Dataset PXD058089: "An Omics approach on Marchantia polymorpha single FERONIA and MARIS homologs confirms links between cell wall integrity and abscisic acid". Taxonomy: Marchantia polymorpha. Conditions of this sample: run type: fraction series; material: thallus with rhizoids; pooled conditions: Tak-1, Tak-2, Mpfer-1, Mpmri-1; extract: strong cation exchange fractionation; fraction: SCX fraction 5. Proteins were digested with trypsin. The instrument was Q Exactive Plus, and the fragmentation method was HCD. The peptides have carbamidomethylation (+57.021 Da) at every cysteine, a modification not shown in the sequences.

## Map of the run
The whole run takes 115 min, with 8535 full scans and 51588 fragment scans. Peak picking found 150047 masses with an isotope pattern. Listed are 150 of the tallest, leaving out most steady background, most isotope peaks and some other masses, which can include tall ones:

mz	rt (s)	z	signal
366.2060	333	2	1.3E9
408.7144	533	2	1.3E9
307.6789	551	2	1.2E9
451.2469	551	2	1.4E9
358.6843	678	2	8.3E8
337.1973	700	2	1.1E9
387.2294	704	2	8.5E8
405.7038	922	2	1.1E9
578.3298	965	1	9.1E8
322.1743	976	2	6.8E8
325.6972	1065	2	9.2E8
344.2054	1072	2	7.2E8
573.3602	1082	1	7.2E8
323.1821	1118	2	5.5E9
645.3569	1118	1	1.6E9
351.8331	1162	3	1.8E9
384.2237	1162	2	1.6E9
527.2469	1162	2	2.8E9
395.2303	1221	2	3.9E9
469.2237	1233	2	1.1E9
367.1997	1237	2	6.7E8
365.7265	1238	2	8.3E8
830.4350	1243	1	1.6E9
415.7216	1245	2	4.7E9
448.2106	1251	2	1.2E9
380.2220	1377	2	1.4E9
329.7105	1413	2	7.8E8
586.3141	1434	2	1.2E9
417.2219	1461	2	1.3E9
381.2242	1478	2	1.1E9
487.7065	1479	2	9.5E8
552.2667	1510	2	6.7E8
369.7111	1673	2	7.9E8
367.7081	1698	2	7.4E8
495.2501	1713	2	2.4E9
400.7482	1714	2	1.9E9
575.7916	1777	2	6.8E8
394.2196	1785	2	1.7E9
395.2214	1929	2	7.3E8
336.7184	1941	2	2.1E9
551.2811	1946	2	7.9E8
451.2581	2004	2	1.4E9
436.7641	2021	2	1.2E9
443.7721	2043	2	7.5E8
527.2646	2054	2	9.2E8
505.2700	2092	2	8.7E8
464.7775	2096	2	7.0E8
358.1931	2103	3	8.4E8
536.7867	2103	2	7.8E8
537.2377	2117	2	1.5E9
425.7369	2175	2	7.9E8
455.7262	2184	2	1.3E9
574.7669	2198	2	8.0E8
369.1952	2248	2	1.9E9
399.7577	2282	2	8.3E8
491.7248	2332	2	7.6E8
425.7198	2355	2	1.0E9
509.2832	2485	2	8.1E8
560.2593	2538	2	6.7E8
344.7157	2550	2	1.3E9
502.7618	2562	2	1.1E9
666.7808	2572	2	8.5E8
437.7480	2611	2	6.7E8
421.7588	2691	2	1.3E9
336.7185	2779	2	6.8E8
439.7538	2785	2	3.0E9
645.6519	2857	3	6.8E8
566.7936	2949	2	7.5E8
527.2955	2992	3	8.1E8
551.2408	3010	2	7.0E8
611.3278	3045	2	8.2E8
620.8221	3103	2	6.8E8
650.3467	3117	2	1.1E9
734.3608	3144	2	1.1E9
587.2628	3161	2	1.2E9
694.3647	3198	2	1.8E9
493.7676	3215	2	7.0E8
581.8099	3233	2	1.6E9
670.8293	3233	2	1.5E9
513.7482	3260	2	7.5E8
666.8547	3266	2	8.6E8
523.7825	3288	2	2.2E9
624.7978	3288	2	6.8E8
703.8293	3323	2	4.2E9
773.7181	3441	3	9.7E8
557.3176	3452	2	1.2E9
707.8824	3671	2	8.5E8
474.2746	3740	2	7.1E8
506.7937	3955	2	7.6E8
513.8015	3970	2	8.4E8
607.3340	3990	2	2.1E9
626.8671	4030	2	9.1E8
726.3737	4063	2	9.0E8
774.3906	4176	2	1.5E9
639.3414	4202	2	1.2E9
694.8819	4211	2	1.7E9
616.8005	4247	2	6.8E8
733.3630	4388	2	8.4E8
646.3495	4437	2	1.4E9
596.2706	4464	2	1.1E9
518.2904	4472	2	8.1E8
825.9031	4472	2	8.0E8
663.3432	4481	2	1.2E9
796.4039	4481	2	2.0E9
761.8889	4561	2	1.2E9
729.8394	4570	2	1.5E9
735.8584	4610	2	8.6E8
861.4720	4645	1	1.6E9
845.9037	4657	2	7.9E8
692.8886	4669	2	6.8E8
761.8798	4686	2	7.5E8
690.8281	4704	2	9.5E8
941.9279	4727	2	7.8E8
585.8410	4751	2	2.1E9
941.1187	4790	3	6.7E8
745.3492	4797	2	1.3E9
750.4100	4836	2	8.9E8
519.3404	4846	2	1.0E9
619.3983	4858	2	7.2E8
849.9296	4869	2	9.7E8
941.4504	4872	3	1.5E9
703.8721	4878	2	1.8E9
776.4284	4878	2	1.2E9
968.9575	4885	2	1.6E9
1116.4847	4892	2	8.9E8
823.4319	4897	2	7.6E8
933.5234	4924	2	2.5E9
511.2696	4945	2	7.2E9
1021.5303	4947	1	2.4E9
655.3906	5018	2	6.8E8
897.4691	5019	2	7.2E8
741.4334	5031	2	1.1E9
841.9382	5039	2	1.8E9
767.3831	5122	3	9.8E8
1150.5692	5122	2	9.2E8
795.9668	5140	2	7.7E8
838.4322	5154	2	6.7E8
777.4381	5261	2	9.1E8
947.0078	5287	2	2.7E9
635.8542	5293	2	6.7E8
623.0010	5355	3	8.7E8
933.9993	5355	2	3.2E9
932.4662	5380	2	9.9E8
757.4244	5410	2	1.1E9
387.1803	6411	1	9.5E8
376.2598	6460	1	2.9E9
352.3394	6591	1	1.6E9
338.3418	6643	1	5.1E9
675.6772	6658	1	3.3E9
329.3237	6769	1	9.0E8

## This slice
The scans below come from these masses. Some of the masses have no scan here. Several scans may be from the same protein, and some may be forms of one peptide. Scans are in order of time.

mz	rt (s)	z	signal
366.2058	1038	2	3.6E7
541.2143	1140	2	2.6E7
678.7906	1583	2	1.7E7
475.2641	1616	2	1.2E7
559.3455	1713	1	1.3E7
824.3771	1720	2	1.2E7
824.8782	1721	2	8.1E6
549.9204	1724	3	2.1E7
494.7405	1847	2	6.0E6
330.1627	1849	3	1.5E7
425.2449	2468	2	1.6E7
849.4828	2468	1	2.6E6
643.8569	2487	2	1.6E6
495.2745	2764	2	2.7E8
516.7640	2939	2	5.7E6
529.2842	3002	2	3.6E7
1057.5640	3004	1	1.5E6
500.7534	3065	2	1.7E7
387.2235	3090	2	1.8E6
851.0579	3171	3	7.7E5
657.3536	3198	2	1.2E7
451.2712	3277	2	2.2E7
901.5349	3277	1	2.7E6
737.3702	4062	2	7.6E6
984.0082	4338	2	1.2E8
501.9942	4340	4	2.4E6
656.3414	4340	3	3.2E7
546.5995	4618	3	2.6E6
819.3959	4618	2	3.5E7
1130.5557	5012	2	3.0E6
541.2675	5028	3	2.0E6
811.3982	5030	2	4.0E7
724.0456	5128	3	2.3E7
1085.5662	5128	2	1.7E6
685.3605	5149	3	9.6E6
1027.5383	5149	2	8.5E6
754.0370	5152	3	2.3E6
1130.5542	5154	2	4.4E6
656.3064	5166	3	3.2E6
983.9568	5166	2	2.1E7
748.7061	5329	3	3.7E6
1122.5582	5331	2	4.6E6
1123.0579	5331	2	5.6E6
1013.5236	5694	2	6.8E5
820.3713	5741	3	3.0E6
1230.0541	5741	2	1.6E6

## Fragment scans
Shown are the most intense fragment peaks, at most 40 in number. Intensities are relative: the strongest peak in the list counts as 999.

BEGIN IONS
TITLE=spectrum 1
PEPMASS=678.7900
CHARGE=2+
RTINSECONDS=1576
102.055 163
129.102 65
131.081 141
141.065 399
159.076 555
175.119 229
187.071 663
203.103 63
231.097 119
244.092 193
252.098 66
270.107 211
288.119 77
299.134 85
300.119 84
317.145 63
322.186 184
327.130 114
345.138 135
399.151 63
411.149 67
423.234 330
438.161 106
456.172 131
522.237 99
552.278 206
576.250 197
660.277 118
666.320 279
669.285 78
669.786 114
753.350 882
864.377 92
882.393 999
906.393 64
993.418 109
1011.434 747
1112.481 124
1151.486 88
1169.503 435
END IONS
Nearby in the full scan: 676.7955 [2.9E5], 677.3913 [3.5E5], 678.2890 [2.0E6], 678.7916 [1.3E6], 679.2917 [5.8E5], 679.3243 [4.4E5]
Matched peaks: y1 +R (175.12), y2 +F (322.19), y3 +T (423.23), y4 +E (552.28), y5 +N (666.32), y6 +S (753.35), y7 +E (882.39), y8 +E (1011.43), y9 +T (1112.48), y10 +G (1169.50), b2 +GE (187.07), b3 +G (244.09), b4 +T (345.14), y7-H2O (864.38), y8-H2O (993.42), y10-H2O (1151.49), y10-H2O^2+ (576.25), b4-H2O (327.13), b5-H2O (456.17), a2 (159.08), a4 (317.15), precursor-H2O^2+ (669.29), internal TE-CO (203.10), internal TE (231.10), internal EGT-H2O (270.11), internal EGT (288.12), imm(E) (102.06), precursor-H2O^2+ isotope (669.79)
Best match: GEGTEESNETFR at M+1
Posterior probability: 0.99
Next best: none found
Source protein: MGS-like domain-containing protein (AXG93_961s1090, A0A176VTH2)

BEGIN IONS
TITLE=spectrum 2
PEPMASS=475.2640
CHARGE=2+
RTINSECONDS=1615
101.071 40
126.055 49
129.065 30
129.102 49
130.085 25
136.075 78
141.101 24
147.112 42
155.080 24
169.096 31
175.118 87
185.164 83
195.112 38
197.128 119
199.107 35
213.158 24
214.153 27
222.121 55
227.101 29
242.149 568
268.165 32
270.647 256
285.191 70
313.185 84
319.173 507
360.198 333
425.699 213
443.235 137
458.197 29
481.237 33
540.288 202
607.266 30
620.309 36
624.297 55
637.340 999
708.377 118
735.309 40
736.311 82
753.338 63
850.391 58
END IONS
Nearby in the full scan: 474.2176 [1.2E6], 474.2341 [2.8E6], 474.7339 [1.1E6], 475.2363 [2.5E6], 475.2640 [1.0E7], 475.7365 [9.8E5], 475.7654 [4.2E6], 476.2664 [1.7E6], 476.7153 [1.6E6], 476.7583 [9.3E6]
Matched peaks: y1 +R (175.12), y5 (443.24), y5^2+ (222.12), y6 +P (540.29), y6^2+ (270.65), y7 +P (637.34), y7^2+ (319.17), y8 +A (708.38), b2 +GA (129.07), b3 +L (242.15), b4 +A (313.19), y7-NH3 (620.31), a2 (101.07), a3 (214.15), a4 (285.19), internal AP-CO (141.10), internal PG (155.08), internal AP (169.10), internal PP (195.11)
Best match: GALAPPPGGGR
Posterior probability: 0.99
Next best: none found
Source protein: NECAP PHear domain-containing protein (MARPO_0012s0162, A0A2R6XJF9)

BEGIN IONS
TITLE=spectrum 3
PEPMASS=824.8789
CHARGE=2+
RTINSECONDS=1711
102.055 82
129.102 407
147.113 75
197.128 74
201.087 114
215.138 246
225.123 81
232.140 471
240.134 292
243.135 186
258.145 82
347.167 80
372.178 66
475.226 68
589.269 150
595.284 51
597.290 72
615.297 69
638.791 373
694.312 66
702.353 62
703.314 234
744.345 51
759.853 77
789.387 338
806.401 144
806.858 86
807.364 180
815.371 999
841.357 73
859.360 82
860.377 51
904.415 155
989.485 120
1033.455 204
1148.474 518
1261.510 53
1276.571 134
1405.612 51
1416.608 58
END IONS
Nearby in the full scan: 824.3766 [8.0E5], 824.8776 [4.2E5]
Matched peaks: y2 +GR (232.14), y3 +D (347.17), y4 +Q (475.23), y5 +N (589.27), y6 +L (702.35), y7 +S (789.39), y8 +D (904.42), y9 +E (1033.46), y10 +D (1148.47), y11 +K (1276.57), y11^2+ (638.79), y12 +E (1405.61), y12^2+ (703.31), y13^2+ +L (759.85), b2 +EL (243.14), b3 +E (372.18), b5 +KD (615.30), b6 +E (744.35), b7 +D (859.36), b12 (1416.61), y12-H2O^2+ (694.31), b2-H2O (225.12), b5-H2O (597.29), b7-H2O (841.36), a1 (102.06), a2 (215.14), precursor-H2O^2+ (815.37), internal EK-H2O (240.13), internal EK (258.15)
Best match: ELEKDEDSLNQDGR at M+1
Posterior probability: 0.99
Next best: none found
Source protein: NECAP PHear domain-containing protein (MARPO_0012s0162, A0A2R6XJF9)

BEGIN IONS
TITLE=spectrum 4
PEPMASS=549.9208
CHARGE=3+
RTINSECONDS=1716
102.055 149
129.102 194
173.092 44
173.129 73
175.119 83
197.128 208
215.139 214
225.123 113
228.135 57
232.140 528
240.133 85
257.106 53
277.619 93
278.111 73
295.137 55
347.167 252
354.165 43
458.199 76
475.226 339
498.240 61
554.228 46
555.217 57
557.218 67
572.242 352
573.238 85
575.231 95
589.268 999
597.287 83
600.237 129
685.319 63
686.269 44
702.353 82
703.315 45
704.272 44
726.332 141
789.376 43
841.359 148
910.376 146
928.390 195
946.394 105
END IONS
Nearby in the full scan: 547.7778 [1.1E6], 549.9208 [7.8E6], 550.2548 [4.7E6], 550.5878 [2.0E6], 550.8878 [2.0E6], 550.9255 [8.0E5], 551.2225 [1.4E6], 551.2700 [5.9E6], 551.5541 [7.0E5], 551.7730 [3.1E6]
Matched peaks: y1 +R (175.12), y2 +G (232.14), y3 +D (347.17), y4 +Q (475.23), y5 +N (589.27), y5^2+ (295.14), y6 +L (702.35), y12^2+ (703.32), b8 (946.39), y4-NH3 (458.20), y5-NH3 (572.24), y6-NH3 (685.32), b2-H2O (225.12), b3-H2O (354.17), b5-H2O (597.29), b6-H2O (726.33), b7-H2O (841.36), b8-H2O (928.39), a1 (102.06), a2 (215.14), internal LN (228.14)
Best match: ELEKDEDSLNQDGR
Posterior probability: 0.99
Next best: none found
Source protein: NECAP PHear domain-containing protein (MARPO_0012s0162, A0A2R6XJF9)

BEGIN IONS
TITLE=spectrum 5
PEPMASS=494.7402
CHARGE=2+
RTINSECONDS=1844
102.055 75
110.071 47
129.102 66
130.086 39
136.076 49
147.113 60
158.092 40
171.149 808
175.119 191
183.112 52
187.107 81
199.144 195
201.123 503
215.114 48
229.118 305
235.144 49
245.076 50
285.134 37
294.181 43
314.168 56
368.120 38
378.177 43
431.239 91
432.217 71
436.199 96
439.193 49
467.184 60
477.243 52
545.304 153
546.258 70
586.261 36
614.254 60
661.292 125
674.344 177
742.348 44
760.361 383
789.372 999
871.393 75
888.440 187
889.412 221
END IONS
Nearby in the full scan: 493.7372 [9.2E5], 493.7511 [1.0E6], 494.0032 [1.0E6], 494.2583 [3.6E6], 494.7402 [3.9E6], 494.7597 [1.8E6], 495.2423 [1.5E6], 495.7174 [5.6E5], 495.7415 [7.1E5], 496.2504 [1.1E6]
Matched peaks: y1 +K (147.11), y2 +F (294.18), y3 +H (431.24), y5 +DD (661.29), y6 +V (760.36), b2 +VE (229.12), y1-H2O (129.10), y1-NH3 (130.09), y6-H2O (742.35), y7-H2O (871.39), y7-H2O^2+ (436.20), a2 (201.12), internal DDH (368.12), internal VDDH (467.18), imm(E) (102.06), imm(H) (110.07)
Best match: VEVDDHFK
Posterior probability: 0.99
Next best: none found
Source protein: Dihydrolipoyl dehydrogenase (AXG93_2015s1160, A0A176W2X0)
Probable co-eluting peptide: VVDELQER/2 at m/z 494.26, with y1 (175.12), b2 (199.14), b3 (314.17), y3 (432.22), y4 (545.30), y5 (674.34), y6 (789.37), y7 (888.44)

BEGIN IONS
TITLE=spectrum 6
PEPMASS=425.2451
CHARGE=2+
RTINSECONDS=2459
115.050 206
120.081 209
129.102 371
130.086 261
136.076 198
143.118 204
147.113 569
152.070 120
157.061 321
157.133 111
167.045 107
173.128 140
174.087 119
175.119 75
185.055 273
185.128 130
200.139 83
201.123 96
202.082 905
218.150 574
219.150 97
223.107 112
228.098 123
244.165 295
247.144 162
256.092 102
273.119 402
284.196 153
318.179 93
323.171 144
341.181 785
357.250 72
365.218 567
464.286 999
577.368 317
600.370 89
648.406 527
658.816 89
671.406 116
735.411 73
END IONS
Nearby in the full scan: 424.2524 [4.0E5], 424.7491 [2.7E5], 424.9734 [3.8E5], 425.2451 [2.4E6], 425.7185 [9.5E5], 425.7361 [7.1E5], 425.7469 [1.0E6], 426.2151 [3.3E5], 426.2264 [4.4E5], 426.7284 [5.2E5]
Matched peaks: y1 +K (147.11), y2 +A (218.15), y3 +F (365.22), y4 +V (464.29), y5 +I (577.37), y6 +A (648.41), b2 +SN (202.08), b3 +A (273.12), y1-H2O (129.10), y1-NH3 (130.09), y2-H2O (200.14), y2-NH3 (201.12), b2-NH3 (185.06), b3-NH3 (256.09), a2 (174.09), internal AI-CO (157.13), internal AI (185.13), internal VF-CO (219.15), internal VF (247.14), internal AIV (284.20), internal VFA (318.18), imm(F) (120.08)
Best match: SNAIVFAK
Posterior probability: 0.99
Next best: none found
Source protein: MGS-like domain-containing protein (AXG93_961s1090, A0A176VTH2)

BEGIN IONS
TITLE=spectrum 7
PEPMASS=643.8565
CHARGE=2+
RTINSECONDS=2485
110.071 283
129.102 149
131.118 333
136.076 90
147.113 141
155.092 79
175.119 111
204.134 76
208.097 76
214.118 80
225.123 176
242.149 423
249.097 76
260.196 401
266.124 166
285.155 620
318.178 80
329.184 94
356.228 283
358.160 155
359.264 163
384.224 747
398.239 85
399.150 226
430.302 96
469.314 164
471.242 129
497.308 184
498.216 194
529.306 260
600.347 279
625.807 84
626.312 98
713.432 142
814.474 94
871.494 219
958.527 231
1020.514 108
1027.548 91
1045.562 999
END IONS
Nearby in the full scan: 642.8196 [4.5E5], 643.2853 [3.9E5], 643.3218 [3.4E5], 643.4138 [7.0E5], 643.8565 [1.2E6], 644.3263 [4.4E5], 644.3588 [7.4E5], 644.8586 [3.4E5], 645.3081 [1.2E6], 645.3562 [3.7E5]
Matched peaks: y1 +R (175.12), y5 (529.31), y6 +A (600.35), y7 +I (713.43), y8 +T (814.47), y9 +G (871.49), y10 +S (958.53), y11 +S (1045.56), b2 +LQ (242.15), b3 +S (329.18), y11-H2O (1027.55), b2-NH3 (225.12)
Best match: LQSSGTIAPTGVR
Posterior probability: 0.99
Next best: none found
Source protein: Tubulin/FtsZ GTPase domain-containing protein (AXG93_509s1400, A0A176W9D3)

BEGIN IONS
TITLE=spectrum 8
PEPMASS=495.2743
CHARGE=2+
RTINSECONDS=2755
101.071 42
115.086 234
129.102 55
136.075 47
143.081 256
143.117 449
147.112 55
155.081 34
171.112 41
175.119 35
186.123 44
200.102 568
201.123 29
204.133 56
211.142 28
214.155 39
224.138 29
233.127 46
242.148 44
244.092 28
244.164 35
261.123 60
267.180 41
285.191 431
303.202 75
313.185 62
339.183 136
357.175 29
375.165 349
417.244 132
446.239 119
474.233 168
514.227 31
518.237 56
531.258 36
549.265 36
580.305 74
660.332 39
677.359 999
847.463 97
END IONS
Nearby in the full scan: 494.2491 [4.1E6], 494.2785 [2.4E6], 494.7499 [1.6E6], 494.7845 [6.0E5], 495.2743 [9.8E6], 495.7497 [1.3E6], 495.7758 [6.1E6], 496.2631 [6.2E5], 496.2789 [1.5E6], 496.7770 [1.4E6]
Matched peaks: y1 +K (147.11), y2 +G (204.13), y3 +V (303.20), y4 +N (417.24), y5 +Y (580.31), y6 +P (677.36), y6^2+ (339.18), y8 +GI (847.46), b2 +AA (143.08), b3 +G (200.10), b4 +I (313.19), y1-H2O (129.10), y2-H2O (186.12), y3-H2O (285.19), y6-NH3 (660.33), a2 (115.09), internal GI-CO (143.12), internal GI (171.11), internal IP (211.14), internal PY-CO (233.13), internal AGI (242.15), internal PY (261.12), internal PYN (375.17), internal PYNV (474.23), internal PYNVG (531.26), imm(Y) (136.08)
Best match: AAGIPYNVGK
Posterior probability: 0.99
Next best: none found
Source protein: Dihydrolipoyl dehydrogenase (AXG93_2015s1160, A0A176W2X0)

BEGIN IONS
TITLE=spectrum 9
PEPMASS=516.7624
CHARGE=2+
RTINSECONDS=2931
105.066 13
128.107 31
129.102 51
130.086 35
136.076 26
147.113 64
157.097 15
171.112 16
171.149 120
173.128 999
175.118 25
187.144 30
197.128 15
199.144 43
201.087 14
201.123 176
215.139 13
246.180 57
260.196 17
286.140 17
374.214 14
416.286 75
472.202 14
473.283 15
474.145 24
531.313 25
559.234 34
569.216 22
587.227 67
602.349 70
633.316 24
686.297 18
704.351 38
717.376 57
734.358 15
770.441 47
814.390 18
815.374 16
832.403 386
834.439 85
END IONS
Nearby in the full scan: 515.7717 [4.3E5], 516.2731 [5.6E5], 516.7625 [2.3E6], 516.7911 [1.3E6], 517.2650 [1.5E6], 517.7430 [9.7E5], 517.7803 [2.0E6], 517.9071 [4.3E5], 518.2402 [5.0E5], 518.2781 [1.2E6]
Matched peaks: y1 +K (147.11), y2 +V (246.18), y4 +GL (416.29), y5 +D (531.31), y6 +A (602.35), y7 +D (717.38), y8 +D (832.40), b2 +SI (201.12), y1-H2O (129.10), y1-NH3 (130.09), y8-H2O (814.39), y8-NH3 (815.37), a2 (173.13), internal GL (171.11), internal DGL (286.14)
Best match: SIDDADGLVK
Posterior probability: 0.99
Next best: none found
Source protein: Dihydrolipoyl dehydrogenase (AXG93_2015s1160, A0A176W2X0)

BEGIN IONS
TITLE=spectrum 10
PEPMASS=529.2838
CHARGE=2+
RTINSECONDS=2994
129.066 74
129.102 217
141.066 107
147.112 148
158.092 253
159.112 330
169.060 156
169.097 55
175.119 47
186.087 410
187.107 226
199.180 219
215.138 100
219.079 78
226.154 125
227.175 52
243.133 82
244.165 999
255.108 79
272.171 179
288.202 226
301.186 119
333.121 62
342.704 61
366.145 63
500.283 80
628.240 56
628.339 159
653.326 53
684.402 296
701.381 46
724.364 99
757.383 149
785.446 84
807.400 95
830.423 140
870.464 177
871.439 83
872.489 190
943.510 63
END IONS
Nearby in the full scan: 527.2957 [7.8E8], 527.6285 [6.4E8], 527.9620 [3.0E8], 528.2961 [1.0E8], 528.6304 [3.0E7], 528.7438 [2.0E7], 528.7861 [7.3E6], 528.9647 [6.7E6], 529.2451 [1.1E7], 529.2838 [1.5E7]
Matched peaks: y1 +R (175.12), y2 +L (288.20), y6 (684.40), y6^2+ (342.70), y7 +T (785.45), y8 +S (872.49), y9 +A (943.51), b2 +NA (186.09), b2-NH3 (169.06), b3-H2O (255.11), a2 (158.09)
Best match: NASTPALDLR
Posterior probability: 0.99
Next best: none found
Source protein: NECAP PHear domain-containing protein (MARPO_0012s0162, A0A2R6XJF9)

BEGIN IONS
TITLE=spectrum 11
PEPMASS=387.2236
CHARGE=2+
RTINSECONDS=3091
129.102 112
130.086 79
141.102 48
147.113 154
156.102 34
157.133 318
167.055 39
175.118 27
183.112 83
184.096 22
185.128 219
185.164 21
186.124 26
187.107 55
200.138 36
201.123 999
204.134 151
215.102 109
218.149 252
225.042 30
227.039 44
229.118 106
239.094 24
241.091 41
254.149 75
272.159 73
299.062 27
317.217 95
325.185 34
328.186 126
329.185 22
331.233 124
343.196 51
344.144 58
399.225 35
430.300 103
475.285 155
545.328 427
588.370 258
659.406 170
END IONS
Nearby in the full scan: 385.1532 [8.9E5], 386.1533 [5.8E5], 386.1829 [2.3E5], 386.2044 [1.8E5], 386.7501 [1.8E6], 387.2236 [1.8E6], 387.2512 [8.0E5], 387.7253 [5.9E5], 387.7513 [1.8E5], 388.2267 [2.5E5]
Matched peaks: y1 +K (147.11), y2 +A (218.15), y3 +L (331.23), y4 +V (430.30), y5 +D (545.33), b2 +DL (229.12), b3 +D (344.14), y1-H2O (129.10), y1-NH3 (130.09), y2-H2O (200.14), a2 (201.12), internal LA-CO (157.13), internal LA (185.13), internal DV-CO (187.11), internal DV (215.10), internal LDV (328.19), internal DVLA (399.23)
Best match: DLDVLAK
Posterior probability: 0.98
Next best: none found
Source protein: MGS-like domain-containing protein (AXG93_961s1090, A0A176VTH2)

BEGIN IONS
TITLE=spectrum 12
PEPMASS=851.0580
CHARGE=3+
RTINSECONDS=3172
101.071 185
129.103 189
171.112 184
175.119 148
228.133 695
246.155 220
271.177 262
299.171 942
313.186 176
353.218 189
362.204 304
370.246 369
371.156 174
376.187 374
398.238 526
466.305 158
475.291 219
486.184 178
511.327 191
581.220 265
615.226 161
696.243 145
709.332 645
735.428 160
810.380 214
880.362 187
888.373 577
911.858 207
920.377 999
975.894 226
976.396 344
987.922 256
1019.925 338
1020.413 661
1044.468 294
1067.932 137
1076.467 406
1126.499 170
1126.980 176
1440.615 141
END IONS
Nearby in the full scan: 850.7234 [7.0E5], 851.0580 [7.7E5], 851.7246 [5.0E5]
Matched peaks: y4 (581.22), y5 +D (696.24), y7 +AI (880.36), y16^2+ (920.38), y18^2+ +AQ (1019.93), y19^2+ +I (1076.47), b3 +AGV (228.13), b4 +A (299.17), b5 +V (398.24), b6 +I (511.33), y1-H2O (129.10), y16-CH4SO^2+ (888.37), y16-NH3^2+ (911.86), y17-NH3^2+ (975.89), y18-CH4SO^2+ (987.92), y19-CH4SO^2+ (1044.47), y19-NH3^2+ (1067.93), a2 (101.07), a4 (271.18), a5 (370.25), internal VA (171.11), internal IAQ (313.19), y17-NH3^2+ isotope (976.40)
Best match: AGVAVIAQPGGSM[+15.9949]RDQDAIDCCNK at M+2
Posterior probability: 0.65
Next best: AGVAVIAQP[+15.9949]GGSMRDQDAIDCCNK at M+2 0.25
Source protein: MGS-like domain-containing protein (AXG93_961s1090, A0A176VTH2)

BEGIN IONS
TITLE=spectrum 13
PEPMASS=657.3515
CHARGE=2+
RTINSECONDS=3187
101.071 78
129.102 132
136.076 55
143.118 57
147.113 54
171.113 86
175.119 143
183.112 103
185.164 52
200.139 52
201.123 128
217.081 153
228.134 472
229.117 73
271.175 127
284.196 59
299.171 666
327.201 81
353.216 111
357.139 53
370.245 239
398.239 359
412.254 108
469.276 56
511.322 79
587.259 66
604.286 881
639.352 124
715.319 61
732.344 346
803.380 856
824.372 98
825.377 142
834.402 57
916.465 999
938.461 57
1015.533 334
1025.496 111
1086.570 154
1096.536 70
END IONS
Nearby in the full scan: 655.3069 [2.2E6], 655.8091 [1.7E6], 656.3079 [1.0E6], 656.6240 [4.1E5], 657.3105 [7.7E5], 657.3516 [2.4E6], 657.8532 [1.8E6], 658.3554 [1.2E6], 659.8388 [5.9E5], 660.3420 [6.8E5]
Matched peaks: y1 +R (175.12), y6 (604.29), y7 +Q (732.34), y8 +A (803.38), y9 +I (916.47), y10 +V (1015.53), y11 +A (1086.57), b3 +AGV (228.13), b4 +A (299.17), b5 +V (398.24), b6 +I (511.32), y6-NH3 (587.26), y7-NH3 (715.32), a2 (101.07), a3 (200.14), a4 (271.18), a5 (370.25), internal VA-CO (143.12), internal VA (171.11), internal AVI (284.20), internal GVAV (327.20), internal VIAQ (412.25)
Best match: AGVAVIAQPGGSMR
Posterior probability: 0.99
Next best: none found
Source protein: MGS-like domain-containing protein (AXG93_961s1090, A0A176VTH2)

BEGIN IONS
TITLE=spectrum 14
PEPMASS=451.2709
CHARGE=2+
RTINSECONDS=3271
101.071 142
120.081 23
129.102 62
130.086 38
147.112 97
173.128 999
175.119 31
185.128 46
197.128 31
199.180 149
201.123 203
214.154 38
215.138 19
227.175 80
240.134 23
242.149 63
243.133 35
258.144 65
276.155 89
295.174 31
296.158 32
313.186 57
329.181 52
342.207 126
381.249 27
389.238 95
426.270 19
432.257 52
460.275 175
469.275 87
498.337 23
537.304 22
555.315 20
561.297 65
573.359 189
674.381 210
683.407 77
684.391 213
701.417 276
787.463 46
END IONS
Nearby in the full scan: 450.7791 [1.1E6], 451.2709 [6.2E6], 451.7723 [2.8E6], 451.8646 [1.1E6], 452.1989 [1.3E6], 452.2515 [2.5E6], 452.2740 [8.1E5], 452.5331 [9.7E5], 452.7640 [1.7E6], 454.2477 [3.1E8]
Matched peaks: y1 +K (147.11), y2 +E (276.16), y3 +L (389.24), y4 +A (460.28), y5 +I (573.36), y6 +Q (701.42), b2 +SL (201.12), b3 +Q (329.18), y1-H2O (129.10), y1-NH3 (130.09), y2-H2O (258.14), y6-H2O (683.41), y6-NH3 (684.39), y6-H2O^2+ (342.21), a2 (173.13), internal IA (185.13), internal LQ-CO (214.15), internal LE-CO (215.14), internal LQ (242.15), internal LE (243.13), internal QIA (313.19), internal LQIA (426.27), imm(Q) (101.07)
Best match: SLQIALEK
Posterior probability: 0.99
Next best: none found
Source protein: MGS-like domain-containing protein (AXG93_961s1090, A0A176VTH2)
Probable co-eluting peptide: ILLESAVR/2 at m/z 450.78, with y1 (175.12), b2 (227.18), y4 (432.26), y5 (561.30), y6 (674.38), y7 (787.46)

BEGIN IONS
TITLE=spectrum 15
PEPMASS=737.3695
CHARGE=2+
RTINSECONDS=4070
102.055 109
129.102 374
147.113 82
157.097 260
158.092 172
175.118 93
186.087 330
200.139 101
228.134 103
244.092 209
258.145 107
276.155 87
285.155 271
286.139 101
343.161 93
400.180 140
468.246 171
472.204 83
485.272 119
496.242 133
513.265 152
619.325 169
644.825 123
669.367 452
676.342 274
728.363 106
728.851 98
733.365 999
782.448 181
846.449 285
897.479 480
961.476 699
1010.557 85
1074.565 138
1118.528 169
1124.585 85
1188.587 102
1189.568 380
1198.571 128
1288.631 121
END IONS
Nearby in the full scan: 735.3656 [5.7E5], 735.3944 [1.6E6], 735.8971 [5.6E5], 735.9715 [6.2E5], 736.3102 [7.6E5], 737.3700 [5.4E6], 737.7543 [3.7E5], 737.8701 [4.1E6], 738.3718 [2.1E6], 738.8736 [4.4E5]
Matched peaks: y1 +R (175.12), y5 (619.33), y6 +G (676.34), y7 +G (733.37), y8 +I (846.45), y9 +D (961.48), y10 +I (1074.57), b2 +GV (157.10), b3 +E (286.14), b4 +N (400.18), b5 +I (513.27), y1-NH3 (158.09), y7-CH4SO (669.37), y8-CH4SO (782.45), y9-CH4SO (897.48), y10-CH4SO (1010.56), b5-NH3 (496.24), a2 (129.10), a3 (258.15), a5 (485.27), precursor-H2O^2+ (728.36), precursor-NH3^2+ (728.85), internal NI-CO (200.14), internal NI (228.13), internal EN (244.09), internal VEN (343.16), internal ENID (472.20), imm(E) (102.06)
Best match: GVENIDIGGPSM[+15.9949]IR
Posterior probability: 0.99
Next best: none found
Source protein: MGS-like domain-containing protein (AXG93_961s1090, A0A176VTH2)

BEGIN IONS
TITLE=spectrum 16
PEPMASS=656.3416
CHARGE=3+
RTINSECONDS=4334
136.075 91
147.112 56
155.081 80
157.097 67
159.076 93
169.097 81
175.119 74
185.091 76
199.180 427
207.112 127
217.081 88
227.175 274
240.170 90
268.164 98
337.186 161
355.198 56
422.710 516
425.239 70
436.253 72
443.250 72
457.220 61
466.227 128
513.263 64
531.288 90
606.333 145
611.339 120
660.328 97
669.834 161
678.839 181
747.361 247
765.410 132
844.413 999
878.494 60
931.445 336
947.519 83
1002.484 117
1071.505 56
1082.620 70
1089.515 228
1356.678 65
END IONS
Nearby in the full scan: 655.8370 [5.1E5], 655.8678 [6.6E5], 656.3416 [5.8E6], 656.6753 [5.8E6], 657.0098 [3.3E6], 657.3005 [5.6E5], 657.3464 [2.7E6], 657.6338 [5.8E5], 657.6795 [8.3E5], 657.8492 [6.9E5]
Matched peaks: y1 +R (175.12), y4 +ENL (531.29), y5 +E (660.33), y6 +S (747.36), y7 +P (844.41), y7^2+ (422.71), y8 +S (931.45), y8^2+ (466.23), y9 +A (1002.48), y10 +S (1089.52), y13 +PGI (1356.68), y13^2+ (678.84), b2 +LL (227.18), b4 +SE (443.25), b6 +PA (611.34), b8 +PG (765.41), b9 +I (878.49), y8-H2O^2+ (457.22), y10-H2O (1071.51), y13-H2O^2+ (669.83), b4-H2O (425.24), b10-H2O (947.52), a2 (199.18), internal PG (155.08), internal SP-CO (157.10), internal SA (159.08), internal PA (169.10), internal SP (185.09), internal SE (217.08), internal PGI (268.16), internal PGIS (355.20), internal PAPGI (436.25), internal PGISAS (513.26)
Best match: LLSEPAPGISASPSEENLR
Posterior probability: 0.99
Next best: none found
Source protein: UBC core domain-containing protein (Mp_7g05230, A0AAF6BWC3)

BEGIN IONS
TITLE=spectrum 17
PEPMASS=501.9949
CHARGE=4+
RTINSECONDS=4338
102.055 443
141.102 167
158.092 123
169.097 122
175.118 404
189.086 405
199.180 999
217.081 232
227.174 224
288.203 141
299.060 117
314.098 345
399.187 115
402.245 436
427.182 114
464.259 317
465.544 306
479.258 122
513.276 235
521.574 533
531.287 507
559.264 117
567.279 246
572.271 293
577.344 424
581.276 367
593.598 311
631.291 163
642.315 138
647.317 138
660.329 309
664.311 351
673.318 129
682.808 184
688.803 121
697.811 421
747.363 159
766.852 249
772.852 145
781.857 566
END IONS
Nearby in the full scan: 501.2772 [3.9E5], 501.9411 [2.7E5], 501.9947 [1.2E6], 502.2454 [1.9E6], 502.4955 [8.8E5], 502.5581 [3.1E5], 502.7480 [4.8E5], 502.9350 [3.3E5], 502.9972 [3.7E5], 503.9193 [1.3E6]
Matched peaks: no assignments
Best match: no confident match

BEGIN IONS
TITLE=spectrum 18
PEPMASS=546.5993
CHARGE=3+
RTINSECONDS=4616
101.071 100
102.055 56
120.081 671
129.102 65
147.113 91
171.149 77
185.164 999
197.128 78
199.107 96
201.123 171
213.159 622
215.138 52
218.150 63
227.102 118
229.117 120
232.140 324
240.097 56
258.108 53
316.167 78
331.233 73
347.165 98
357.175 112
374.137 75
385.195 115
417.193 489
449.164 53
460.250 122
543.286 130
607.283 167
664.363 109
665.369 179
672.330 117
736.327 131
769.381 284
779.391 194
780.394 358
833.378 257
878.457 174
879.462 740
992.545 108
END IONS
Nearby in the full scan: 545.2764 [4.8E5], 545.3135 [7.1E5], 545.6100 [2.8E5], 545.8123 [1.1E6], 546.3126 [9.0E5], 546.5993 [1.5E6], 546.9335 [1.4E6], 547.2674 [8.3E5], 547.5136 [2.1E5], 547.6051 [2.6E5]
Matched peaks: y2 +GR (232.14), y3 +D (347.17), y4 +L (460.25), y5 +M[+15.9949] (607.28), y6 +E (736.33), y7 +P (833.38), y7^2+ (417.19), b2 +VE (229.12), b3 +Q (357.18), y5-CH4SO (543.29), y6-CH4SO (672.33), y7-CH4SO (769.38), y7-CH4SO^2+ (385.20), a2 (201.12), internal PEM[+15.9949] (374.14), imm(Q) (101.07), imm(E) (102.06), imm(F) (120.08)
Best match: VEQLTSFPEM[+15.9949]LDGR
Posterior probability: 0.99
Next best: none found
Source protein: MGS-like domain-containing protein (AXG93_961s1090, A0A176VTH2)
Probable co-eluting peptide: VLVDGFEIAK/2 at m/z 545.81, with y1 (147.11), b2 (213.16), y2 (218.15), y3 (331.23), y6 (664.36), y7 (779.39), y8 (878.46)

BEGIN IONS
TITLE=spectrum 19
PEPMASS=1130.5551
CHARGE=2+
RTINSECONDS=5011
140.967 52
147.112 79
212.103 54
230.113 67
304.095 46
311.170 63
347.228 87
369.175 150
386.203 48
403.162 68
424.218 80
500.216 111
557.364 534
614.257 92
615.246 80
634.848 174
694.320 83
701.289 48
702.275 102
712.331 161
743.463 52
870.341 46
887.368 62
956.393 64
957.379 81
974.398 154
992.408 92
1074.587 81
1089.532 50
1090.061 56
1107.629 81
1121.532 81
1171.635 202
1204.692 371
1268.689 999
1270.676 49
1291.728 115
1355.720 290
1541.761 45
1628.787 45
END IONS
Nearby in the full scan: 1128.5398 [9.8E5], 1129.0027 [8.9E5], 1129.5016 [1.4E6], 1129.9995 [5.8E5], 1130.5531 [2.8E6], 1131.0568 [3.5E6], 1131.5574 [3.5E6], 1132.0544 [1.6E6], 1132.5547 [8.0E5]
Matched peaks: y1 +K (147.11), y3 +SL (347.23), y5 +PL (557.36), y7 +SV (743.46), y10 +PSM[+15.9949] (1074.59), y11 +P (1171.64), y12 +P (1268.69), y12^2+ (634.85), y13 +S (1355.72), b2 +QT (230.11), b4 +VG (386.20), b9 (992.41), y12-CH4SO (1204.69), y13-CH4SO (1291.73), b2-H2O (212.10), b3-H2O (311.17), b4-NH3 (369.18), b5-NH3 (500.22), b6-H2O (614.26), b6-NH3 (615.25), b7-H2O (701.29), b7-NH3 (702.28), b8-H2O (887.37), b9-H2O (974.40), internal GMD (304.10), internal VGMD (403.16)
Best match: QTVGMDSWSPPPSM[+15.9949]SVPLSLK
Posterior probability: 0.99
Next best: none found
Source protein: MGS-like domain-containing protein (AXG93_961s1090, A0A176VTH2)

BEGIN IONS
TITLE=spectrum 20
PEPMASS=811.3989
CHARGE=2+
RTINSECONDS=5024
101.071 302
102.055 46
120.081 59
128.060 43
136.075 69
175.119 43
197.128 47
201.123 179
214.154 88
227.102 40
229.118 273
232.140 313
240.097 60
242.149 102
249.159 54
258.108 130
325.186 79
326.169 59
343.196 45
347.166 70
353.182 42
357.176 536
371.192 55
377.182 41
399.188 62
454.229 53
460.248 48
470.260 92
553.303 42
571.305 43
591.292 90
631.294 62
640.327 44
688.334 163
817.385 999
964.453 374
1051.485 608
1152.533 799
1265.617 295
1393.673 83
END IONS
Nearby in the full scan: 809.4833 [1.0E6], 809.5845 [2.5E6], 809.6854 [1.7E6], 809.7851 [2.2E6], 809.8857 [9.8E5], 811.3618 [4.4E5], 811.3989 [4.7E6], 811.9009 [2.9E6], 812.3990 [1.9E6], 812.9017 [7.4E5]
Relative to scan 18, this peptide measures about 15.99 Da lighter. The peaks in common include that scan's b2, b3, y2, y3 and y4. Shifted by that mass: that scan's y5 to 591.29, y7 to 817.39.
Matched peaks: y1 +R (175.12), y2 +G (232.14), y3 +D (347.17), y4 +L (460.25), y5 +M (591.29), y7 +PE (817.39), y8 +F (964.45), y9 +S (1051.49), y10 +T (1152.53), y11 +L (1265.62), y12 +Q (1393.67), b2 +VE (229.12), b3 +Q (357.18), b4 +L (470.26), b5 +T (571.31), y12-H2O^2+ (688.33), b5-H2O (553.30), b6-H2O (640.33), a2 (201.12), internal QL-CO (214.15), internal PE (227.10), internal EQ-H2O (240.10), internal QL (242.15), internal EQ (258.11), internal QLT-H2O (325.19), internal QLT (343.20), internal EQL-H2O (353.18), internal EQL (371.19), imm(Q) (101.07), imm(E) (102.06), imm(F) (120.08)
Best match: VEQLTSFPEMLDGR
Posterior probability: 0.99
Next best: none found
Source protein: MGS-like domain-containing protein (AXG93_961s1090, A0A176VTH2)

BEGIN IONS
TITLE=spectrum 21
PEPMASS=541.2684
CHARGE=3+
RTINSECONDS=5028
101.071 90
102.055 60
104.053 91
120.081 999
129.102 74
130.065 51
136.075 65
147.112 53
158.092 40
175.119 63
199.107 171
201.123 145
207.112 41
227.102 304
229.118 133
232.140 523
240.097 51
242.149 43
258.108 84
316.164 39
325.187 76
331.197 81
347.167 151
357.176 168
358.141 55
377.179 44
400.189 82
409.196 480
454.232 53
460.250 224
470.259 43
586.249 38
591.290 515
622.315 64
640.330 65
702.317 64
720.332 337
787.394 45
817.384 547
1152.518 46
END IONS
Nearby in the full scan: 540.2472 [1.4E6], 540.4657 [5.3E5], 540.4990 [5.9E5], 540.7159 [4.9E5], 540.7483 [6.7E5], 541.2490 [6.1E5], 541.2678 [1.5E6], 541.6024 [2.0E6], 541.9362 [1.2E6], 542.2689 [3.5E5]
Same neutral mass as scan 20, in a different charge state and at about the same time. Shared peaks include that scan's b3, b4, y1, y2, y3, y4, y5 and y7.
Matched peaks: y1 +R (175.12), y2 +G (232.14), y3 +D (347.17), y4 +L (460.25), y5 +M (591.29), y6 +E (720.33), y7 +P (817.38), y7^2+ (409.20), b2 +VE (229.12), b3 +Q (357.18), b4 +L (470.26), y1-NH3 (158.09), y6-H2O (702.32), y7-H2O^2+ (400.19), b6-H2O (640.33), b7-H2O (787.39), a2 (201.12), internal PE-CO (199.11), internal PE (227.10), internal EQ-H2O (240.10), internal QL (242.15), internal EQ (258.11), internal PEM (358.14), internal PEMLD (586.25), imm(Q) (101.07), imm(E) (102.06), imm(M) (104.05), imm(F) (120.08)
Best match: VEQLTSFPEMLDGR
Posterior probability: 0.99
Next best: none found
Source protein: MGS-like domain-containing protein (AXG93_961s1090, A0A176VTH2)

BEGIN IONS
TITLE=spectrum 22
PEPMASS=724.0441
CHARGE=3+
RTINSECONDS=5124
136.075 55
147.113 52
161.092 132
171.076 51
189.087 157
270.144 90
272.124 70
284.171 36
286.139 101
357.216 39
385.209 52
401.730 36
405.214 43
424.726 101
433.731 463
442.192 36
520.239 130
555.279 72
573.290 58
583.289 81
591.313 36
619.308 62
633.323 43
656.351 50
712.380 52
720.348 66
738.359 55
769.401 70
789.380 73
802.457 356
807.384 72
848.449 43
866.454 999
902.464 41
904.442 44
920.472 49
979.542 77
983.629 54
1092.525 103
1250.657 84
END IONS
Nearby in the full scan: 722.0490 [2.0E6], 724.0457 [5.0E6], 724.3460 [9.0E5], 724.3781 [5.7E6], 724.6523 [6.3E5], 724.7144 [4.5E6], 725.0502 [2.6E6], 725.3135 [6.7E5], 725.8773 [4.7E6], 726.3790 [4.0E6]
Matched peaks: y1 +K (147.11), y2 +H (284.17), y6 (712.38), y7 +G (769.40), y8 +P (866.45), y8^2+ (433.73), y9 +I (979.54), y12 +GDV (1250.66), b2 +TS (189.09), b6 (573.29), b8 +YA (807.38), b9 +I (920.47), b11 +GD (1092.53), y8-CH4SO (802.46), y8-CH4SO^2+ (401.73), b2-H2O (171.08), b3-H2O (270.14), b5-H2O (442.19), b6-H2O (555.28), b8-H2O (789.38), b9-H2O (902.46), a2 (161.09), internal VDG (272.12), internal DGI (286.14), internal VDGI (385.21), internal GIYA (405.21), internal PGPM[+15.9949]LA (583.29), imm(Y) (136.08)
Best match: TSVDGIYAIGDVIPGPM[+15.9949]LAHK
Posterior probability: 0.99
Next best: none found
Source protein: Dihydrolipoyl dehydrogenase (AXG93_2015s1160, A0A176W2X0)

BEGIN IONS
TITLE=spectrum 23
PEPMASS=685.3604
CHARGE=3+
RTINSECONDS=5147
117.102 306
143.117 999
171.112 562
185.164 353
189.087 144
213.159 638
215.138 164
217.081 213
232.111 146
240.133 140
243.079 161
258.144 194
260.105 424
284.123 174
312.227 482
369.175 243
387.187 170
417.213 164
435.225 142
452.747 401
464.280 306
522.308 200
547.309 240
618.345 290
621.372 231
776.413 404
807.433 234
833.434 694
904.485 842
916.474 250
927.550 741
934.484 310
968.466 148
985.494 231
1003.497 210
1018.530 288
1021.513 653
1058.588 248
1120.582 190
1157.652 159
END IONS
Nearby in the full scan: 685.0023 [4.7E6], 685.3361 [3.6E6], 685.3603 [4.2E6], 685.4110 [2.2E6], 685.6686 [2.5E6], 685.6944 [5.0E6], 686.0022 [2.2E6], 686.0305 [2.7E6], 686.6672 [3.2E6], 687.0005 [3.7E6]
Matched peaks: y5 (547.31), y6 +A (618.35), y8 +GT (776.41), y9 +G (833.43), y11 +ST (1021.51), b2 +GL (171.11), b3 +S (258.14), b4 +E (387.19), b9 (934.48), b11 +VS (1120.58), y11-H2O (1003.50), b3-H2O (240.13), b4-H2O (369.18), b9-H2O (916.47), a2 (143.12), internal LV-CO (185.16), internal ST (189.09), internal LV (213.16), internal TL (215.14), internal SE (217.08), internal LGYT (435.23)
Best match: GLSELGYTLVSTGGTASALEK
Posterior probability: 0.99
Next best: none found
Source protein: MGS-like domain-containing protein (AXG93_961s1090, A0A176VTH2)

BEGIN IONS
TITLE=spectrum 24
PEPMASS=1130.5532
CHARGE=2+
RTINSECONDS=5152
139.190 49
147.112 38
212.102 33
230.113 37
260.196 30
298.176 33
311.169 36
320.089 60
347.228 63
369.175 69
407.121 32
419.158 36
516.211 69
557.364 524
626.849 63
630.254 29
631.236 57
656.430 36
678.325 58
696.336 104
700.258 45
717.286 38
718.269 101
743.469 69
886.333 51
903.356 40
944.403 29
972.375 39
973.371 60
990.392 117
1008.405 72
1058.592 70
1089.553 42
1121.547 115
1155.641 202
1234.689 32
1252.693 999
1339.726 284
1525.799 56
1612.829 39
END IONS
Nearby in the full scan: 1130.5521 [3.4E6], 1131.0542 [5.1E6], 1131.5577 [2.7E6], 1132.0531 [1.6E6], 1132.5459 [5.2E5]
The same precursor as scan 19, but 2 min later. A modification may sit on another residue here, which would move the fragments between the two sites. The peaks in common include that scan's b2, y1, y3, y5 and y7.
Matched peaks: y1 +K (147.11), y2 +L (260.20), y3 +S (347.23), y5 +PL (557.36), y6 +V (656.43), y7 +S (743.47), y10 +PSM (1058.59), y11 +P (1155.64), y12 +P (1252.69), y12^2+ (626.85), y13 +S (1339.73), y14 +W (1525.80), y15 +S (1612.83), b2 +QT (230.11), b9 (1008.41), y12-H2O (1234.69), b2-H2O (212.10), b3-H2O (311.17), b4-NH3 (369.18), b5-NH3 (516.21), b6-H2O (630.25), b6-NH3 (631.24), b7-H2O (717.29), b7-NH3 (718.27), b8-H2O (903.36), b9-CH4SO (944.40), b9-H2O (990.39), precursor-H2O^2+ (1121.55), internal PLS (298.18), internal GM[+15.9949]D (320.09), internal GM[+15.9949]DS (407.12), internal VGM[+15.9949]D (419.16)
Best match: QTVGM[+15.9949]DSWSPPPSMSVPLSLK
Posterior probability: 0.99
Next best: none found
Source protein: MGS-like domain-containing protein (AXG93_961s1090, A0A176VTH2)

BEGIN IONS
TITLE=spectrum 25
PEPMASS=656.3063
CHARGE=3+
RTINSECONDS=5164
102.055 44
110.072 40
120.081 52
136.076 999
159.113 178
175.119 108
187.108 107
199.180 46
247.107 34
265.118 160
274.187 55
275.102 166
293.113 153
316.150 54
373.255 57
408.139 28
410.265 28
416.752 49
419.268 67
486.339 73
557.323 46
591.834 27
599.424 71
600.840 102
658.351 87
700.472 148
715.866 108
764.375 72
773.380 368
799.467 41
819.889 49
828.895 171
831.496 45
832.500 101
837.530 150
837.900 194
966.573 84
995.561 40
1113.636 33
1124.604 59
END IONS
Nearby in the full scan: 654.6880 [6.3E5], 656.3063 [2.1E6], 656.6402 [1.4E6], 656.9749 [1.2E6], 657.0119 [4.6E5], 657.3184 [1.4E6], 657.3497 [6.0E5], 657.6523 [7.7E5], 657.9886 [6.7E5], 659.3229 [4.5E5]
Matched peaks: y1 +R (175.12), y2 +V (274.19), y3 +V (373.26), y4 +L (486.34), y5 +L (599.42), y6 +T (700.47), y7 +H (837.53), y7^2+ (419.27), y8 +E (966.57), y9 +F (1113.64), y9^2+ (557.32), y10^2+ +S (600.84), y11^2+ +D (658.35), y12^2+ +D (715.87), y13^2+ +D (773.38), y14^2+ +E (837.90), b2 +[+42.0106]-SY (293.11), y7-H2O^2+ (410.27), y10-H2O^2+ (591.83), y13-H2O^2+ (764.38), y14-H2O^2+ (828.90), b2-H2O (275.10), a1 (102.06), a2 (265.12), internal YED (408.14), imm(H) (110.07), imm(F) (120.08), imm(Y) (136.08)
Best match: [+42.0106]-SYEDDDSFEHTLLVVR
Posterior probability: 0.99
Next best: none found
Source protein: NECAP PHear domain-containing protein (MARPO_0012s0162, A0A2R6XJF9)

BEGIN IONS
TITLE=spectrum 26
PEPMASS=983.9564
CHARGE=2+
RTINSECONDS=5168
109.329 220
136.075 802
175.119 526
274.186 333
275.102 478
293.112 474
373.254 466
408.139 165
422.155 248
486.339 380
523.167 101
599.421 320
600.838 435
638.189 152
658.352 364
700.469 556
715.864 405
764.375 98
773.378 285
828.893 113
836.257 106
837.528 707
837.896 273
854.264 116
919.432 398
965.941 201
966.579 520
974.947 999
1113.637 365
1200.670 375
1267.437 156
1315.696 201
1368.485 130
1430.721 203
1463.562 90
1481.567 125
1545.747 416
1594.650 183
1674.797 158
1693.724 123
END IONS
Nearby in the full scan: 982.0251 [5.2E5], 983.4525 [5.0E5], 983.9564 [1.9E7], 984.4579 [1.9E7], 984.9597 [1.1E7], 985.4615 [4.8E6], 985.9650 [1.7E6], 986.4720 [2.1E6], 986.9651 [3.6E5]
The same neutral mass as scan 25, at another charge and at about the same time. Shared peaks include scan 25's y7, y8, y9, y10^2+, y11^2+, y12^2+, y13^2+ and y14^2+.
Matched peaks: y1 +R (175.12), y2 +V (274.19), y3 +V (373.25), y4 +L (486.34), y5 +L (599.42), y6 +T (700.47), y7 +H (837.53), y8 +E (966.58), y9 +F (1113.64), y10 +S (1200.67), y10^2+ (600.84), y11 +D (1315.70), y11^2+ (658.35), y12 +D (1430.72), y12^2+ (715.86), y13 +D (1545.75), y13^2+ (773.38), y14 +E (1674.80), y14^2+ (837.90), y15^2+ +Y (919.43), b2 +[+42.0106]-SY (293.11), b3 +E (422.16), b7 (854.26), b10 +FEH (1267.44), b11 +T (1368.49), b12 +L (1481.57), b13 +L (1594.65), b14 +V (1693.72), y13-H2O^2+ (764.38), y14-H2O^2+ (828.89), b2-H2O (275.10), b7-H2O (836.26), b12-H2O (1463.56), precursor-H2O^2+ (974.95), internal YED (408.14), internal YEDD (523.17), imm(Y) (136.08)
Best match: [+42.0106]-SYEDDDSFEHTLLVVR
Posterior probability: 0.99
Next best: none found
Source protein: NECAP PHear domain-containing protein (MARPO_0012s0162, A0A2R6XJF9)

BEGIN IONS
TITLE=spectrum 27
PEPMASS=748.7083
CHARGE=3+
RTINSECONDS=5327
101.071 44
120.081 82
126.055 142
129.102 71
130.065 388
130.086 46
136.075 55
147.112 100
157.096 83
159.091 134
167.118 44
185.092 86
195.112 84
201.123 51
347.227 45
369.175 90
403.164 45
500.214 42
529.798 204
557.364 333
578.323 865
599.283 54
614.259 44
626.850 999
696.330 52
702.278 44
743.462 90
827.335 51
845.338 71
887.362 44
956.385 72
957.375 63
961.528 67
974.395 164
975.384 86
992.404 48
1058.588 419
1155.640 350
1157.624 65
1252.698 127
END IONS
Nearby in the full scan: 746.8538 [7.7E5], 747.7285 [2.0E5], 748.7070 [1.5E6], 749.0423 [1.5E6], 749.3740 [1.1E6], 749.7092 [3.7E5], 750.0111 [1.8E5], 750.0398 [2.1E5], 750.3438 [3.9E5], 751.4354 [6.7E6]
Against scan 24, the neutral mass is about 15.99 Da lighter. Shared peaks include scan 24's y1, y3, y5, y7, y10, y11, y12 and y12^2+. Moved by the same mass: scan 24's b9 to 992.40.
Matched peaks: y1 +K (147.11), y3 +SL (347.23), y5 +PL (557.36), y7 +SV (743.46), y9 +SM (961.53), y10 +P (1058.59), y10^2+ (529.80), y11 +P (1155.64), y11^2+ (578.32), y12 +P (1252.70), y12^2+ (626.85), b9 (992.40), y1-H2O (129.10), y1-NH3 (130.09), b4-NH3 (369.18), b5-NH3 (500.21), b6-H2O (614.26), b7-NH3 (702.28), b8-H2O (887.36), b9-H2O (974.40), b9-NH3 (975.38), a1 (101.07), internal VG (157.10), internal PP-CO (167.12), internal SP (185.09), internal PP (195.11), internal TV (201.12), internal VGMD (403.16), internal PPSMSV (599.28), imm(W) (159.09)
Best match: QTVGMDSWSPPPSMSVPLSLK
Posterior probability: 0.90
Next best: none found
Source protein: MGS-like domain-containing protein (AXG93_961s1090, A0A176VTH2)

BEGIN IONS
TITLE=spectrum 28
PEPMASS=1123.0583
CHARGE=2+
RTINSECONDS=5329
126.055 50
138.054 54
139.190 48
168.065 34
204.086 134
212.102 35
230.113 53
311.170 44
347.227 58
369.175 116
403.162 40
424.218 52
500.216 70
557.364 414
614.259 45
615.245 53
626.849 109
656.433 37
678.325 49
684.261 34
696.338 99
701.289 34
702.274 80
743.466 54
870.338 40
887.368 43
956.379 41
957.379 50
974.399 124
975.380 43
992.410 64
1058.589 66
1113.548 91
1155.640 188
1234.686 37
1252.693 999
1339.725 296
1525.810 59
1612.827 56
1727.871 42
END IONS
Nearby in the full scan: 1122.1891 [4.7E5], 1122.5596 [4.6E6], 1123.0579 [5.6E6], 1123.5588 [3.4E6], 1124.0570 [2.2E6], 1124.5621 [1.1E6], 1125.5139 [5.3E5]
Matched peaks: y3 +SLK (347.23), y5 +PL (557.36), y6 +V (656.43), y7 +S (743.47), y10 +PSM (1058.59), y11 +P (1155.64), y12 +P (1252.69), y12^2+ (626.85), y13 +S (1339.73), y14 +W (1525.81), y15 +S (1612.83), y16 +D (1727.87), b2 +QT (230.11), b9 (992.41), y12-H2O (1234.69), b2-H2O (212.10), b3-H2O (311.17), b4-NH3 (369.18), b5-NH3 (500.22), b6-H2O (614.26), b6-NH3 (615.25), b7-H2O (701.29), b7-NH3 (702.27), b8-H2O (887.37), b9-H2O (974.40), b9-NH3 (975.38), precursor-H2O^2+ (1113.55), internal VGMD (403.16)
Best match: QTVGMDSWSPPPSMSVPLSLK at M+1
Posterior probability: 0.99
Next best: none found
Source protein: MGS-like domain-containing protein (AXG93_961s1090, A0A176VTH2)

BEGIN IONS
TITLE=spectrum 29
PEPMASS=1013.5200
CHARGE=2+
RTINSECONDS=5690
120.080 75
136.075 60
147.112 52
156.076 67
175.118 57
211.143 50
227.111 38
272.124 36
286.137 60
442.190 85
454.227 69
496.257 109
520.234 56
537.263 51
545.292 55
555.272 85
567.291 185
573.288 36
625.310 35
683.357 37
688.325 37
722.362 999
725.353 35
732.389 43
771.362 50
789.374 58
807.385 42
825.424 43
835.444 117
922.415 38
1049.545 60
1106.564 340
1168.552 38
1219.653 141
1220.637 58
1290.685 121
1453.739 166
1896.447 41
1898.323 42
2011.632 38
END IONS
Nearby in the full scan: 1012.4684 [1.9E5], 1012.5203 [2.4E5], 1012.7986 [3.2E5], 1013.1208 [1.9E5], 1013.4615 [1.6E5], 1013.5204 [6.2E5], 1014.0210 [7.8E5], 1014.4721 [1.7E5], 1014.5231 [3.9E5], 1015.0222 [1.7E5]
Against scan 22, this peptide measures about 144.09 Da lighter. Shared peaks include scan 22's b6 and b8. Moved by the same mass: scan 22's y7 to 625.31 (y6 here), y8 to 722.36 (y7 here), y9 to 835.44 (y8 here), y12 to 1106.56 (y11 here).
Matched peaks: y1 +H (156.08), y2 +A (227.11), y6 (625.31), y7 +P (722.36), y8 +I (835.44), y10 +DV (1049.55), y11 +G (1106.56), y12 +I (1219.65), y13 +A (1290.69), y14 +Y (1453.74), b6 (573.29), b8 +YA (807.39), b5-H2O (442.19), b6-H2O (555.27), b8-H2O (789.37), a6 (545.29), internal IP (211.14), internal VDG (272.12), internal DGI (286.14), internal PGPML (496.26), internal PGPMLA (567.29), imm(Y) (136.08)
Best match: TSVDGIYAIGDVIPGPMLAH
Posterior probability: 0.99
Next best: none found
Source protein: Dihydrolipoyl dehydrogenase (AXG93_2015s1160, A0A176W2X0)

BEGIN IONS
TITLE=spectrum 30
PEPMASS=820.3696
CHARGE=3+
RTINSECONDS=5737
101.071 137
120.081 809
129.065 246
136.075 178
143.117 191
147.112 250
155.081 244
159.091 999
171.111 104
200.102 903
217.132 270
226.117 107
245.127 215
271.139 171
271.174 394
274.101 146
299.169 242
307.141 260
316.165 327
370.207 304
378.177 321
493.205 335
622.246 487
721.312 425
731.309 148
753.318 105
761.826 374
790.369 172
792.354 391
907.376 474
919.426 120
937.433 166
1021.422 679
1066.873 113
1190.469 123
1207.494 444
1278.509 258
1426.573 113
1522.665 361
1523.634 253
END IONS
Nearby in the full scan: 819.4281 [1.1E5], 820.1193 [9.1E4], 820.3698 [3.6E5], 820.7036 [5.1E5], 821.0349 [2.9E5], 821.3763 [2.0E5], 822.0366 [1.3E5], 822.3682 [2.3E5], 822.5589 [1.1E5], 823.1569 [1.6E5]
Matched peaks: y1 +K (147.11), y2 +C (307.14), y3 +A (378.18), y4 +D (493.21), y5 +E (622.25), y6 +V (721.31), y7 +A (792.35), y8 +D (907.38), y9 +N (1021.42), y10 +W (1207.49), y13 +PFA (1522.67), y13^2+ (761.83), b2 +GA (129.07), b3 +A (200.10), b4 +V (299.17), b5 +A (370.21), b9 (790.37), b10 +F (937.43), y10-NH3 (1190.47), y13-NH3^2+ (753.32), b10-H2O (919.43), a2 (101.07), a4 (271.17), internal AV-CO (143.12), internal AV (171.11), internal FP-CO (217.13), internal FP (245.13), internal ASD (274.10), internal PFA (316.17), internal PFAWND (731.31), imm(F) (120.08), imm(W) (159.09)
Best match: GAAVASDAFFPFAWNDAVEDACK
Posterior probability: 0.99
Next best: none found
Source protein: MGS-like domain-containing protein (AXG93_961s1090, A0A176VTH2)

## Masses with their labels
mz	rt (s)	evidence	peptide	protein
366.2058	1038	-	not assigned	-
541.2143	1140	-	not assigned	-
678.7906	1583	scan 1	GEGTEESNETFR at M+1	MGS-like domain-containing protein (A0A176VTH2)
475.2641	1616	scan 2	GALAPPPGGGR	NECAP PHear domain-containing protein (A0A2R6XJF9)
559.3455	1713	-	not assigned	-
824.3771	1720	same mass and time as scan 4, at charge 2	ELEKDEDSLNQDGR	NECAP PHear domain-containing protein (A0A2R6XJF9)
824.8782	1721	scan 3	ELEKDEDSLNQDGR at M+1	NECAP PHear domain-containing protein (A0A2R6XJF9)
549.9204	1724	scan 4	ELEKDEDSLNQDGR	NECAP PHear domain-containing protein (A0A2R6XJF9)
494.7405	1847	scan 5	VEVDDHFK	Dihydrolipoyl dehydrogenase (A0A176W2X0)
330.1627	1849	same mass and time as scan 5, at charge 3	VEVDDHFK	Dihydrolipoyl dehydrogenase (A0A176W2X0)
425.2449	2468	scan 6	SNAIVFAK	MGS-like domain-containing protein (A0A176VTH2)
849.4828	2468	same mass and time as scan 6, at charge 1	SNAIVFAK	MGS-like domain-containing protein (A0A176VTH2)
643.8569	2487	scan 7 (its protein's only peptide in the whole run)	LQSSGTIAPTGVR	Tubulin/FtsZ GTPase domain-containing protein (A0A176W9D3) (rests on one peptide)
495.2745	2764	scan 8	AAGIPYNVGK	Dihydrolipoyl dehydrogenase (A0A176W2X0)
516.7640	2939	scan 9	SIDDADGLVK	Dihydrolipoyl dehydrogenase (A0A176W2X0)
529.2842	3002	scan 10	NASTPALDLR	NECAP PHear domain-containing protein (A0A2R6XJF9)
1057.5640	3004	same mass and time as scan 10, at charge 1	NASTPALDLR	NECAP PHear domain-containing protein (A0A2R6XJF9)
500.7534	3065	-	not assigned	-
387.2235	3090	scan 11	DLDVLAK	MGS-like domain-containing protein (A0A176VTH2)
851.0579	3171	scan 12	AGVAVIAQPGGSM[+15.9949]RDQDAIDCCNK at M+2 (site uncertain)	MGS-like domain-containing protein (A0A176VTH2)
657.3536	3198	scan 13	AGVAVIAQPGGSMR	MGS-like domain-containing protein (A0A176VTH2)
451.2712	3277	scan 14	SLQIALEK	MGS-like domain-containing protein (A0A176VTH2)
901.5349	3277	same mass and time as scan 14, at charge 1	SLQIALEK	MGS-like domain-containing protein (A0A176VTH2)
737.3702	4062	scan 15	GVENIDIGGPSM[+15.9949]IR	MGS-like domain-containing protein (A0A176VTH2)
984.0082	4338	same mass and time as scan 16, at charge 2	LLSEPAPGISASPSEENLR	UBC core domain-containing protein (A0AAF6BWC3)
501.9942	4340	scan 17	not assigned	-
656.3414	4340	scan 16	LLSEPAPGISASPSEENLR	UBC core domain-containing protein (A0AAF6BWC3)
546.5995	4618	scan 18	VEQLTSFPEM[+15.9949]LDGR	MGS-like domain-containing protein (A0A176VTH2)
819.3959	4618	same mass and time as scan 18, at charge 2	VEQLTSFPEM[+15.9949]LDGR	MGS-like domain-containing protein (A0A176VTH2)
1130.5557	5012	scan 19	QTVGMDSWSPPPSM[+15.9949]SVPLSLK	MGS-like domain-containing protein (A0A176VTH2)
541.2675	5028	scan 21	VEQLTSFPEMLDGR	MGS-like domain-containing protein (A0A176VTH2)
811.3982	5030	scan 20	VEQLTSFPEMLDGR	MGS-like domain-containing protein (A0A176VTH2)
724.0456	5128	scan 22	TSVDGIYAIGDVIPGPM[+15.9949]LAHK	Dihydrolipoyl dehydrogenase (A0A176W2X0)
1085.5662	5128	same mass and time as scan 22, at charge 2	TSVDGIYAIGDVIPGPM[+15.9949]LAHK	Dihydrolipoyl dehydrogenase (A0A176W2X0)
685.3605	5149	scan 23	GLSELGYTLVSTGGTASALEK	MGS-like domain-containing protein (A0A176VTH2)
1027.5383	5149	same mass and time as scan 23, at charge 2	GLSELGYTLVSTGGTASALEK	MGS-like domain-containing protein (A0A176VTH2)
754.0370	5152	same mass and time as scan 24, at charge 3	QTVGM[+15.9949]DSWSPPPSMSVPLSLK	MGS-like domain-containing protein (A0A176VTH2)
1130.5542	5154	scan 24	QTVGM[+15.9949]DSWSPPPSMSVPLSLK	MGS-like domain-containing protein (A0A176VTH2)
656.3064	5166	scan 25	[+42.0106]-SYEDDDSFEHTLLVVR	NECAP PHear domain-containing protein (A0A2R6XJF9)
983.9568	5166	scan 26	[+42.0106]-SYEDDDSFEHTLLVVR	NECAP PHear domain-containing protein (A0A2R6XJF9)
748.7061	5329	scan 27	QTVGMDSWSPPPSMSVPLSLK	MGS-like domain-containing protein (A0A176VTH2)
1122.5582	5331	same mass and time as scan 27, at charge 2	QTVGMDSWSPPPSMSVPLSLK	MGS-like domain-containing protein (A0A176VTH2)
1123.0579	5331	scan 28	QTVGMDSWSPPPSMSVPLSLK at M+1	MGS-like domain-containing protein (A0A176VTH2)
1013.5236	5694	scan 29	TSVDGIYAIGDVIPGPMLAH	Dihydrolipoyl dehydrogenase (A0A176W2X0)
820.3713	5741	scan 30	GAAVASDAFFPFAWNDAVEDACK	MGS-like domain-containing protein (A0A176VTH2)
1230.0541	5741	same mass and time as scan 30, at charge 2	GAAVASDAFFPFAWNDAVEDACK	MGS-like domain-containing protein (A0A176VTH2)

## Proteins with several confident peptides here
- Scans 1, 6, 11, 12, 13, 14, 15, 18, 19, 20, 21, 23, 24, 27, 28 and 30: 11 peptides of MGS-like domain-containing protein (AXG93_961s1090, A0A176VTH2). These scans cover residues 104-131, 139-152, 210-223, 250-261, 286-306, 524-531, 548-555 and 562-608 of its 670 residues.
- Scans 2, 3, 4, 10, 25 and 26: 4 peptides of NECAP PHear domain-containing protein (MARPO_0012s0162, A0A2R6XJF9). These scans cover residues 2-17, 136-159 and 198-208 of its 281 residues.
- Scans 5, 8, 9, 22 and 29: 5 peptides of Dihydrolipoyl dehydrogenase (AXG93_2015s1160, A0A176W2X0). These scans cover residues 348-376, 422-431 and 442-451 of its 519 residues.